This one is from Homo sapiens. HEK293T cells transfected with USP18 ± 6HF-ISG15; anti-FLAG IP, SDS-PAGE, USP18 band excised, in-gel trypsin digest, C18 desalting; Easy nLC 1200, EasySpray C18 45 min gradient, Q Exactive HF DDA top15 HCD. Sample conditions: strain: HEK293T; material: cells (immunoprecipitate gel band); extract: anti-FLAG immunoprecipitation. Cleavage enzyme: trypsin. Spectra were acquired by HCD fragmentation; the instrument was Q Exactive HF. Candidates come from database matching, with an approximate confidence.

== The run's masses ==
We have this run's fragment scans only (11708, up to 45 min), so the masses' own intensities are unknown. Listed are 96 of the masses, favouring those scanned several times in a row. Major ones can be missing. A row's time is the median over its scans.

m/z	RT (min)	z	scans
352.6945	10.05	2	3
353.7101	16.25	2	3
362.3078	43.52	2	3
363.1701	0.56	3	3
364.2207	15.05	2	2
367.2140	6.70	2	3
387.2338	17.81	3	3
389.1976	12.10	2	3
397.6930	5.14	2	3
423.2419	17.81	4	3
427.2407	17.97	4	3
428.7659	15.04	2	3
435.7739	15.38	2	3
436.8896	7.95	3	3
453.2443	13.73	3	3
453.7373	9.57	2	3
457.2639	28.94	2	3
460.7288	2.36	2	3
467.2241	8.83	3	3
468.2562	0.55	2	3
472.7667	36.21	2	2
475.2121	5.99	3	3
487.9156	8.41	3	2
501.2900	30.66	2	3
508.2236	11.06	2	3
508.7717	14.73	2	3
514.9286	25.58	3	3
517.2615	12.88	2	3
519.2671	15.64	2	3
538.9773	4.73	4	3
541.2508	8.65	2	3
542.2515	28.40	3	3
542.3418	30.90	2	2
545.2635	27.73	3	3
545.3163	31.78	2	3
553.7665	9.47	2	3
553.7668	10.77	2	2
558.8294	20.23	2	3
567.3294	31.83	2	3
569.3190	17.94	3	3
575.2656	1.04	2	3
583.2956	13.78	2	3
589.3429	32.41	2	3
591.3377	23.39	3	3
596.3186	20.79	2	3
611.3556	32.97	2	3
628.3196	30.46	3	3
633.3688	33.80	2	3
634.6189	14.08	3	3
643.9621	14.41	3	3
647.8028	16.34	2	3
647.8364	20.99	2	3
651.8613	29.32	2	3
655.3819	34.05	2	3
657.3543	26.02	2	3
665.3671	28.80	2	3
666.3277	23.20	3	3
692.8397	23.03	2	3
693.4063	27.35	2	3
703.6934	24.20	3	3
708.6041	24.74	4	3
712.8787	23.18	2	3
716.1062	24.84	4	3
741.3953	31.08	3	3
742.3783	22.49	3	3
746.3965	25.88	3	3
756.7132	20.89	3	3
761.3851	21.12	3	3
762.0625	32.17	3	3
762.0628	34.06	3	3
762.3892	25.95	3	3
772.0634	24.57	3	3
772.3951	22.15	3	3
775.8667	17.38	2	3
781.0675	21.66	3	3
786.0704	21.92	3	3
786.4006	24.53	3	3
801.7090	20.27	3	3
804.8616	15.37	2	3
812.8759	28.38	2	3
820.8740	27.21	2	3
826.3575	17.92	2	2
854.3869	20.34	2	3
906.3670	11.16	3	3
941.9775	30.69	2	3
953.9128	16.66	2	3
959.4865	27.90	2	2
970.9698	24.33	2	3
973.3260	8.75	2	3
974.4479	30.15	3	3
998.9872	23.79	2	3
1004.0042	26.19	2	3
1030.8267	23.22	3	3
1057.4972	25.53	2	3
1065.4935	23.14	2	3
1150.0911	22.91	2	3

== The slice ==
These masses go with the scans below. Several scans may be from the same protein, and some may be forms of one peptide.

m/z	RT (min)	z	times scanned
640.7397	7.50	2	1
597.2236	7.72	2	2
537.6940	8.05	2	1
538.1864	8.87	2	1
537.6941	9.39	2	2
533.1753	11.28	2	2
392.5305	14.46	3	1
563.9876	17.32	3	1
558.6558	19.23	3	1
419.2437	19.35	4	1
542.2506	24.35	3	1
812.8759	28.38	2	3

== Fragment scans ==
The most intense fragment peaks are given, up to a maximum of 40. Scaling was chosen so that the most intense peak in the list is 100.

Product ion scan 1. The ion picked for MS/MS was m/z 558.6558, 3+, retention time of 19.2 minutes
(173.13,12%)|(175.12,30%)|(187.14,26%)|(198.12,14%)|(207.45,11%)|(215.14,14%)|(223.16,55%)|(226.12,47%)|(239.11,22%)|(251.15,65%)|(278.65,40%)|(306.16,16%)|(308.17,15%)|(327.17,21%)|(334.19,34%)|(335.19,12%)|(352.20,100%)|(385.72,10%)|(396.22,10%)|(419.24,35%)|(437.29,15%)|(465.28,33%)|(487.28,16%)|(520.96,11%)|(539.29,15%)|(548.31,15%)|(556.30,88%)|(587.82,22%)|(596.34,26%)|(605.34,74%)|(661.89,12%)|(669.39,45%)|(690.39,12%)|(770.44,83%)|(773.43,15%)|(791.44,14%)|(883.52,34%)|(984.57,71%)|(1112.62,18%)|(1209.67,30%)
Identified fragments: y(1) at 175.12; y(2) at 306.16; y(3) at 419.24; y(4) at 556.30; y(4) 2+ at 278.65; y(5) at 669.39; y(5) 2+ at 335.19; y(6) at 770.44; y(6) 2+ at 385.72; y(7) at 883.52; y(8) at 984.57; y(9) at 1112.62; y(10) at 1209.67; y(10) 2+ at 605.34; y(11) 2+ at 661.89; y(12) 3+ at 487.28; y(13) 3+ at 520.96; b(2) at 215.14; b(3) at 352.20; b(4) at 465.28; b(6) at 690.39; b(7) at 791.44; b(7) 2+ at 396.22; y(9)-NH3 2+ at 548.31; y(10)-H2O 2+ at 596.34; b(3)-H2O at 334.19; b(7)-H2O at 773.43; a(2) at 187.14; a(4) at 437.29; int. PQ-CO at 198.12; int. HL-CO at 223.16; int. PQ at 226.12; int. TH at 239.11; int. HL at 251.15; int. PQT at 327.17
Assignment: LTHLPQTLTIHLMR, probability 99%
Source protein: Ubl carboxyl-terminal hydrolase 18 (USP18, Q9UMW8)

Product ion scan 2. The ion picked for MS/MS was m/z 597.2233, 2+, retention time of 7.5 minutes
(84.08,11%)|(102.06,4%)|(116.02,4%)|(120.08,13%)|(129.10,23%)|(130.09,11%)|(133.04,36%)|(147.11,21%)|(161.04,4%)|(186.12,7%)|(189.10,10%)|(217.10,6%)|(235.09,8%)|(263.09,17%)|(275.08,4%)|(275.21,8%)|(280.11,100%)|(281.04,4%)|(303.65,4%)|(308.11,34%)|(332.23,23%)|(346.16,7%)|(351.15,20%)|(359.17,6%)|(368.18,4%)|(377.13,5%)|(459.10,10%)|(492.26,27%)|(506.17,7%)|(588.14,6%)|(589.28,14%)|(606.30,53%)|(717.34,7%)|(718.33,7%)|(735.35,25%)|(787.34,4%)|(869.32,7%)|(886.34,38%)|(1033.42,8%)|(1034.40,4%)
Identified fragments: y(1) at 147.11; y(2) at 275.21; y(3) at 332.23; y(4) at 492.26; y(5) at 606.30; y(5) 2+ at 303.65; y(6) at 735.35; y(6) 2+ at 368.18; y(7) at 886.34; y(8) at 1033.42; b(2) at 308.11; b(3) at 459.10; y(1)-H2O at 129.10; y(1)-NH3 at 130.09; y(5)-NH3 at 589.28; y(6)-H2O at 717.34; y(6)-NH3 at 718.33; y(6)-H2O 2+ at 359.17; y(7)-NH3 at 869.32; a(1) at 133.04; a(2) at 280.11; int. GK at 186.12; int. NC[+57.0215] at 275.08; int. C[+47.9847]E at 281.04; int. C[+57.0215]GK at 346.16; immonium K-NH3 at 84.08; immonium E at 102.06; immonium F at 120.08
Assignment: C[+57.0215]FC[+47.9847]ENC[+57.0215]GKK, probability 90%
Source protein: Ubl carboxyl-terminal hydrolase 18 (USP18, Q9UMW8)

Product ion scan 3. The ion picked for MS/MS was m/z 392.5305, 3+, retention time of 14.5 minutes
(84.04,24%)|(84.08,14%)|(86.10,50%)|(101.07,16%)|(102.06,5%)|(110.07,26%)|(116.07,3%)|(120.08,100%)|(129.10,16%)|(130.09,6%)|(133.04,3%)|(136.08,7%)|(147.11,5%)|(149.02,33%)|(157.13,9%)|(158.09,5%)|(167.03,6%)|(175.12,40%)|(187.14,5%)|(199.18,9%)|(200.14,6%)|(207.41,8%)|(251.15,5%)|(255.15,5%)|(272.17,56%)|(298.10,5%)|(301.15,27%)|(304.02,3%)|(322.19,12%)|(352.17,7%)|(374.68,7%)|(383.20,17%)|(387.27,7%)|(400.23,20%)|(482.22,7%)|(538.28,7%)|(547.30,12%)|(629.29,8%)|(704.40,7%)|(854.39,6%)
Identified fragments: y(1) at 175.12; y(2) at 272.17; y(3) at 400.23; y(4) at 547.30; y(6) at 854.39; b(3) at 322.19; b(4) at 482.22; b(5) at 629.29; y(1)-NH3 at 158.09; y(2)-NH3 at 255.15; y(3)-NH3 at 383.20; a(2) at 157.13; int. LH at 251.15; int. HC[+57.0215] at 298.10; immonium Q-NH3 at 84.04; immonium L/I at 86.10; immonium Q at 101.07; immonium H at 110.07; immonium F at 120.08; immonium C(cam) at 133.04
Assignment: ALHC[+57.0215]FFQPR, probability 99%
Source protein: Ubl carboxyl-terminal hydrolase 18 (USP18, Q9UMW8)

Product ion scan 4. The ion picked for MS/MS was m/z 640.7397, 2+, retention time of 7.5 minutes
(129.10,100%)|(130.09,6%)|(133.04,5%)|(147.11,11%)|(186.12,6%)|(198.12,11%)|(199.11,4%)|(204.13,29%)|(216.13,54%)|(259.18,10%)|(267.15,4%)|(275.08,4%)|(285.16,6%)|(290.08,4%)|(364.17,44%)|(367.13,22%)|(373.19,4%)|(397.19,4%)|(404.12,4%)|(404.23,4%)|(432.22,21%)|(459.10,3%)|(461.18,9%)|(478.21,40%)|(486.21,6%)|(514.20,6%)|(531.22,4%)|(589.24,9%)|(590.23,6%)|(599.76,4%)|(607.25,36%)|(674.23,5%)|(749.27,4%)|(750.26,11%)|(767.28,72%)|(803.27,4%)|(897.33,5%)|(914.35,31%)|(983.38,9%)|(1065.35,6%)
Identified fragments: y(1) at 147.11; y(2) at 204.13; y(3) at 364.17; y(4) at 478.21; y(5) at 607.25; y(6) at 767.28; y(7) at 914.35; y(8) at 1065.35; b(2) at 216.13; b(3) at 367.13; b(4) at 514.20; b(5) at 674.23; b(6) at 803.27; y(1)-H2O at 129.10; y(1)-NH3 at 130.09; y(2)-H2O at 186.12; y(4)-NH3 at 461.18; y(5)-H2O at 589.24; y(5)-NH3 at 590.23; y(6)-H2O at 749.27; y(6)-NH3 at 750.26; y(7)-NH3 at 897.33; b(2)-H2O at 198.12; b(2)-NH3 at 199.11; a(4) at 486.21; int. NC[+57.0215] at 275.08; int. C[+57.0215]E at 290.08; int. C[+57.0215]EN at 404.12; int. C[+47.9847]FC[+57.0215] at 459.10; immonium C(cam) at 133.04
Assignment: SKC[+47.9847]FC[+57.0215]ENC[+57.0215]GK, probability 90%
Source protein: Ubl carboxyl-terminal hydrolase 18 (USP18, Q9UMW8)

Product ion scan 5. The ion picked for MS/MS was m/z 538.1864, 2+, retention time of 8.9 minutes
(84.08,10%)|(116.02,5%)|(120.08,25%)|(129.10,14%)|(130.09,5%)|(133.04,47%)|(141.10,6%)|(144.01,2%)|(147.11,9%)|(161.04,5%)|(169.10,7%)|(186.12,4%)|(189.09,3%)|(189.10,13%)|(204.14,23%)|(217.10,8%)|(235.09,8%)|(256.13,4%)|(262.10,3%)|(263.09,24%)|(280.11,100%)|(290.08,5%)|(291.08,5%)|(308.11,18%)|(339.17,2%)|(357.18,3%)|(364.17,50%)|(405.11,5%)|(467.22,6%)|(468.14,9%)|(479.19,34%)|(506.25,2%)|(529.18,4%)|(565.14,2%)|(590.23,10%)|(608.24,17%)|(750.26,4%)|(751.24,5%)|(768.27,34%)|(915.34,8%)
Compared with scan 2, this peptide measures about 118.07 Da lighter. The peaks in common include scan 2's b(2) and y(1). Shifted by that mass: that scan's y(7) to 768.27 (y(6) here), y(8) to 915.34 (y(7) here).
Identified fragments: y(1) at 147.11; y(2) at 204.14; y(3) at 364.17; y(4) at 479.19; y(5) at 608.24; y(6) at 768.27; y(7) at 915.34; b(2) at 308.11; b(3) at 468.14; y(1)-H2O at 129.10; y(1)-NH3 at 130.09; y(2)-H2O at 186.12; y(5)-H2O at 590.23; y(6)-H2O at 750.26; y(6)-NH3 at 751.24; a(1) at 133.04; a(2) at 280.11; precursor-H2O 2+ at 529.18; int. C[+57.0215]E at 290.08; int. C[+57.0215]EN[+0.9840] at 405.11; int. C[+57.0215]EN[+0.9840]C[+57.0215] at 565.14; immonium K-NH3 at 84.08; immonium F at 120.08
Assignment: C[+57.0215]FC[+57.0215]EN[+0.9840]C[+57.0215]GK, probability 99%
Source protein: Ubl carboxyl-terminal hydrolase 18 (USP18, Q9UMW8)

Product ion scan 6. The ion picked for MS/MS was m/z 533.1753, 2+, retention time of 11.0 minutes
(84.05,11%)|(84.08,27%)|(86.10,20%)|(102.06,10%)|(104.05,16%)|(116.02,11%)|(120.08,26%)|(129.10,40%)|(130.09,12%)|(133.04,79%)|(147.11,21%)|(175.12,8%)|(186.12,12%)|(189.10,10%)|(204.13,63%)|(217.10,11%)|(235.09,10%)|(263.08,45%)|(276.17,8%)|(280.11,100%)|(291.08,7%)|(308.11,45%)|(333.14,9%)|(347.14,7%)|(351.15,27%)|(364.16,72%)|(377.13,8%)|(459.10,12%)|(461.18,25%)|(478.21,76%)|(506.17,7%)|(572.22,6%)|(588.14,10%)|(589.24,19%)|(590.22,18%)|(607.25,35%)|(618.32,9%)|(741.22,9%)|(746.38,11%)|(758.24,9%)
Compared with scan 2, this peptide measures about 128.10 Da lighter. The peaks in common include scan 2's b(2), b(3) and y(1). Shifted by that mass: that scan's y(3) to 204.13 (y(2) here), y(4) to 364.16 (y(3) here), y(5) to 478.21 (y(4) here), y(6) to 607.25 (y(5) here), y(7) to 758.24 (y(6) here).
Identified fragments: y(1) at 147.11; y(2) at 204.13; y(3) at 364.16; y(4) at 478.21; y(5) at 607.25; y(6) at 758.24; b(2) at 308.11; b(3) at 459.10; b(4) at 588.14; y(1)-H2O at 129.10; y(1)-NH3 at 130.09; y(2)-H2O at 186.12; y(3)-NH3 at 347.14; y(4)-NH3 at 461.18; y(5)-H2O at 589.24; y(5)-NH3 at 590.22; y(6)-NH3 at 741.22; a(1) at 133.04; a(2) at 280.11; immonium E-H2O at 84.05; immonium K-NH3 at 84.08; immonium E at 102.06; immonium F at 120.08
Assignment: C[+57.0215]FC[+47.9847]ENC[+57.0215]GK, probability 90%
Source protein: Ubl carboxyl-terminal hydrolase 18 (USP18, Q9UMW8)

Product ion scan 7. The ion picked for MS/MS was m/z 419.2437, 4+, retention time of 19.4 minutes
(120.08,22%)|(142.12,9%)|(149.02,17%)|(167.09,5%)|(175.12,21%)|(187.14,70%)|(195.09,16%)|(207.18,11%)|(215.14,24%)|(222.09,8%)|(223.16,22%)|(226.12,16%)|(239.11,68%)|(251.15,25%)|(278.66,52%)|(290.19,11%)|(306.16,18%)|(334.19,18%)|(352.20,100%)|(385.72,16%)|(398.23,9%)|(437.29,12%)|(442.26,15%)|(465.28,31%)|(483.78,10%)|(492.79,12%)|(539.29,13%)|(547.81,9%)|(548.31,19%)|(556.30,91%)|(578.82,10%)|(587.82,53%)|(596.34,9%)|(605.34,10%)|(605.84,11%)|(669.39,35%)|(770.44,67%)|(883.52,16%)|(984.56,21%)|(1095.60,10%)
The same neutral mass as scan 1, in a different charge state and at about the same time. Recurring here: that scan's y(4), y(4) 2+, y(5), y(6), y(6) 2+, y(7), y(8) and y(10) 2+.
Identified fragments: y(1) at 175.12; y(2) at 306.16; y(4) at 556.30; y(4) 2+ at 278.66; y(5) at 669.39; y(6) at 770.44; y(6) 2+ at 385.72; y(7) at 883.52; y(7) 2+ at 442.26; y(8) at 984.56; y(8) 2+ at 492.79; y(10) 2+ at 605.34; b(2) at 215.14; b(3) at 352.20; b(4) at 465.28; y(8)-H2O 2+ at 483.78; y(9)-NH3 at 1095.60; y(9)-H2O 2+ at 547.81; y(10)-H2O 2+ at 596.34; b(3)-H2O at 334.19; a(2) at 187.14; a(4) at 437.29; int. HL-CO at 223.16; int. PQ at 226.12; int. TH at 239.11; int. HL at 251.15; y(10) 2+ isotope at 605.84
Assignment: LTHLPQTLTIHLMR, probability 99%
Source protein: Ubl carboxyl-terminal hydrolase 18 (USP18, Q9UMW8)

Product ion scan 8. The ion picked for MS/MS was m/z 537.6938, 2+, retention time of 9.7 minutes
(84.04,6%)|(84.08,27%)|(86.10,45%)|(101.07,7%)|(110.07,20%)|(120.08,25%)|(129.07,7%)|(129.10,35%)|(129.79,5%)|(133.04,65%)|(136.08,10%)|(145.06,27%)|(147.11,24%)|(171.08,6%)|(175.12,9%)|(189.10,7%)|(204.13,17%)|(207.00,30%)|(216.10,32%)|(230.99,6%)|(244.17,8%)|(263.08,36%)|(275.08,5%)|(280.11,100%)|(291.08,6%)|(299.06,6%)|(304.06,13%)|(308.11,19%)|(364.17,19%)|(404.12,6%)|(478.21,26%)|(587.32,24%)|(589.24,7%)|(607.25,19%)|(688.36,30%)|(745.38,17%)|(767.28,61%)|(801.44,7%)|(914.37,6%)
Compared with scan 5, this peptide measures about 0.99 Da lighter. The peaks in common include scan 5's b(2), y(1), y(2) and y(3). Shifted by that mass: scan 5's y(4) to 478.21, y(5) to 607.25, y(6) to 767.28.
Identified fragments: y(1) at 147.11; y(2) at 204.13; y(3) at 364.17; y(4) at 478.21; y(5) at 607.25; y(6) at 767.28; b(2) at 308.11; y(1)-H2O at 129.10; y(5)-H2O at 589.24; a(1) at 133.04; a(2) at 280.11; int. NC[+57.0215] at 275.08; int. C[+57.0215]EN at 404.12; immonium E-H2O at 84.04; immonium K-NH3 at 84.08; immonium F at 120.08
Assignment: C[+57.0215]FC[+57.0215]ENC[+57.0215]GK, probability 99%
Source protein: Ubl carboxyl-terminal hydrolase 18 (USP18, Q9UMW8)

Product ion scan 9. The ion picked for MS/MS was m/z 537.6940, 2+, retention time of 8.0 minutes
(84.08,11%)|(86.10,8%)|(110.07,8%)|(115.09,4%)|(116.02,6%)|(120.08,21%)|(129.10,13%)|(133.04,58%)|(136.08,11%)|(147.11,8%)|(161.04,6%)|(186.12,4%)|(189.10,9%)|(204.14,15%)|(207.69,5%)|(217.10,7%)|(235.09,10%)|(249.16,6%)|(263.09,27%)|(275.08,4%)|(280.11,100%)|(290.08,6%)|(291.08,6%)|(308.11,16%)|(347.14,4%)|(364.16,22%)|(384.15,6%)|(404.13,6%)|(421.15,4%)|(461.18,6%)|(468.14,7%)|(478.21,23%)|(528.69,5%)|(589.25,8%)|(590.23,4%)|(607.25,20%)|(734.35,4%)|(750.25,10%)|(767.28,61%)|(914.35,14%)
The same precursor as scan 8, but 2 min earlier. Recurring here: scan 8's b(2), y(1), y(2), y(3), y(4), y(5) and y(6).
Identified fragments: y(1) at 147.11; y(2) at 204.14; y(3) at 364.16; y(4) at 478.21; y(5) at 607.25; y(6) at 767.28; y(6) 2+ at 384.15; y(7) at 914.35; b(2) at 308.11; b(3) at 468.14; y(1)-H2O at 129.10; y(2)-H2O at 186.12; y(3)-NH3 at 347.14; y(4)-NH3 at 461.18; y(5)-H2O at 589.25; y(5)-NH3 at 590.23; a(1) at 133.04; a(2) at 280.11; precursor-H2O 2+ at 528.69; int. NC[+57.0215] at 275.08; int. C[+57.0215]E at 290.08; int. C[+57.0215]EN at 404.13; immonium K-NH3 at 84.08; immonium F at 120.08
Assignment: C[+57.0215]FC[+57.0215]ENC[+57.0215]GK, probability 99%
Source protein: Ubl carboxyl-terminal hydrolase 18 (USP18, Q9UMW8)

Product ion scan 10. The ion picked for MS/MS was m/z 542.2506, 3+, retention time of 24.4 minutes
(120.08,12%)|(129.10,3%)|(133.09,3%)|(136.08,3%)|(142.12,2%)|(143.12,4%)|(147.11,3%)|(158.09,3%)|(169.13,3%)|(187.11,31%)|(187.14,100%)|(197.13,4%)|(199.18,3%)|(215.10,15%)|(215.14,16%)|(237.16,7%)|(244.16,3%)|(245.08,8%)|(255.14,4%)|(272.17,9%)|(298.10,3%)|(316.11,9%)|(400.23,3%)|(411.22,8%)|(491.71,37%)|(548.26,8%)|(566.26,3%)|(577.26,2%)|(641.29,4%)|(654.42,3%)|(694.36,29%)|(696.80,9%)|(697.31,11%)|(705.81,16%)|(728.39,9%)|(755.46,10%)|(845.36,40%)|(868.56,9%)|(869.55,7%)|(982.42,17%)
Identified fragments: y(2) at 272.17; y(3) at 400.23; y(5) at 694.36; y(6) at 845.36; y(7) at 982.42; y(7) 2+ at 491.71; y(8) 2+ at 548.26; y(10) 2+ at 641.29; y(11) 2+ at 705.81; b(2) at 215.14; y(1)-NH3 at 158.09; y(2)-NH3 at 255.14; y(11)-H2O 2+ at 696.80; b(2)-H2O at 197.13; a(2) at 187.14; int. ED at 245.08; int. EDA-H2O at 298.10; int. EDA at 316.11; immonium F at 120.08; y(11)-H2O 2+ isotope at 697.31
Assignment: TLEDALHC[+47.9847]FFQPR, probability 90%
Source protein: Ubl carboxyl-terminal hydrolase 18 (USP18, Q9UMW8)

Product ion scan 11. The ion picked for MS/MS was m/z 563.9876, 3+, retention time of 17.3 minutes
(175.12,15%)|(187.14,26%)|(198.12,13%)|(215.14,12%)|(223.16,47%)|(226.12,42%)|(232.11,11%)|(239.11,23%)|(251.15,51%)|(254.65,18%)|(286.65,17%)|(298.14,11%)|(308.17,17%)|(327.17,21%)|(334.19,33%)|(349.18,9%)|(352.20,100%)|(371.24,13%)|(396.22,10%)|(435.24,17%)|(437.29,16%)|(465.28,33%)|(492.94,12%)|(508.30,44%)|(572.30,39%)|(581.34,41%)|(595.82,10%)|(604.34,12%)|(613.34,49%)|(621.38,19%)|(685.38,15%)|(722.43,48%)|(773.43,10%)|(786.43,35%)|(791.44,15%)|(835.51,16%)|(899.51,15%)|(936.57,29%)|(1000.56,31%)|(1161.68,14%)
Compared with scan 7, this peptide measures about 16.00 Da heavier. Recurring here: that scan's b(2), b(3), b(4) and y(1). Moved by the same mass, divided by the ion's charge: scan 7's y(4) to 572.30, y(4) 2+ to 286.65, y(5) to 685.38, y(6) to 786.43, y(7) to 899.51.
Identified fragments: y(1) at 175.12; y(3) at 435.24; y(4) at 572.30; y(4) 2+ at 286.65; y(5) at 685.38; y(6) at 786.43; y(7) at 899.51; y(8) at 1000.56; y(10) 2+ at 613.34; b(2) at 215.14; b(3) at 352.20; b(4) at 465.28; b(7) at 791.44; b(7) 2+ at 396.22; y(3)-CH4SO at 371.24; y(4)-CH4SO at 508.30; y(4)-CH4SO 2+ at 254.65; y(5)-CH4SO at 621.38; y(6)-CH4SO at 722.43; y(7)-CH4SO at 835.51; y(8)-CH4SO at 936.57; y(10)-CH4SO at 1161.68; y(10)-CH4SO 2+ at 581.34; y(10)-H2O 2+ at 604.34; b(3)-H2O at 334.19; b(7)-H2O at 773.43; a(2) at 187.14; a(4) at 437.29; int. PQ-CO at 198.12; int. HL-CO at 223.16; int. PQ at 226.12; int. TH at 239.11; int. HL at 251.15; int. PQT at 327.17
Assignment: LTHLPQTLTIHLM[+15.9949]R, probability 99%
Source protein: Ubl carboxyl-terminal hydrolase 18 (USP18, Q9UMW8)

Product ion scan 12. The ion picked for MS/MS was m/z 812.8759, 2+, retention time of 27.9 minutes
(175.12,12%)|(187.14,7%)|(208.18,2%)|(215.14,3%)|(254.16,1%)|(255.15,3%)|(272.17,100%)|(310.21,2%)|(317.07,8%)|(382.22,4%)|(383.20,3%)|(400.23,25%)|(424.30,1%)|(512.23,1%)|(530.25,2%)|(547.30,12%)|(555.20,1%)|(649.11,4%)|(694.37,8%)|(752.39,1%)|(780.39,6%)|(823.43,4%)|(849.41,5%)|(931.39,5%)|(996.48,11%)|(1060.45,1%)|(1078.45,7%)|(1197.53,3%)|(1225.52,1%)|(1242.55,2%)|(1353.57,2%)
Same neutral mass as scan 10, in a different charge state, but 4 min later. Shared peaks include scan 10's b(2), y(2), y(3) and y(5).
Identified fragments: y(1) at 175.12; y(2) at 272.17; y(3) at 400.23; y(4) at 547.30; y(5) at 694.37; b(2) at 215.14; b(7) at 780.39; b(8) at 931.39; b(9) at 1078.45; b(10) at 1225.52; b(11) at 1353.57; y(2)-H2O at 254.16; y(2)-NH3 at 255.15; y(3)-H2O at 382.22; y(3)-NH3 at 383.20; b(5)-H2O at 512.23; b(9)-H2O at 1060.45; a(2) at 187.14; a(7) at 752.39; a(10) at 1197.53
Assignment: TLEDALHC[+47.9847]FFQPR, probability 90%
Source protein: Ubl carboxyl-terminal hydrolase 18 (USP18, Q9UMW8)

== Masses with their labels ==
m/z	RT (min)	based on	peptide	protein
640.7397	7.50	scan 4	SKC[+47.9847]FC[+57.0215]ENC[+57.0215]GK	USP18
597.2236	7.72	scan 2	C[+57.0215]FC[+47.9847]ENC[+57.0215]GKK	USP18
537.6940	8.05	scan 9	C[+57.0215]FC[+57.0215]ENC[+57.0215]GK	USP18
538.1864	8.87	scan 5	C[+57.0215]FC[+57.0215]EN[+0.9840]C[+57.0215]GK	USP18
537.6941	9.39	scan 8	C[+57.0215]FC[+57.0215]ENC[+57.0215]GK	USP18
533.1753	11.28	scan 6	C[+57.0215]FC[+47.9847]ENC[+57.0215]GK	USP18
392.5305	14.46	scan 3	ALHC[+57.0215]FFQPR	USP18
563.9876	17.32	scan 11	LTHLPQTLTIHLM[+15.9949]R	USP18
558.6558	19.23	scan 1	LTHLPQTLTIHLMR	USP18
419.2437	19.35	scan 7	LTHLPQTLTIHLMR	USP18
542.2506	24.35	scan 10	TLEDALHC[+47.9847]FFQPR	USP18
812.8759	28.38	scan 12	TLEDALHC[+47.9847]FFQPR	USP18

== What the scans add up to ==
- Scans 1, 2, 3, 4, 5, 6, 7, 8, 9, 10, 11 and 12: 6 peptides of Ubl carboxyl-terminal hydrolase 18 (USP18, Q9UMW8). These scans cover residues 208-220, 226-236 and 245-258 of its 372 residues.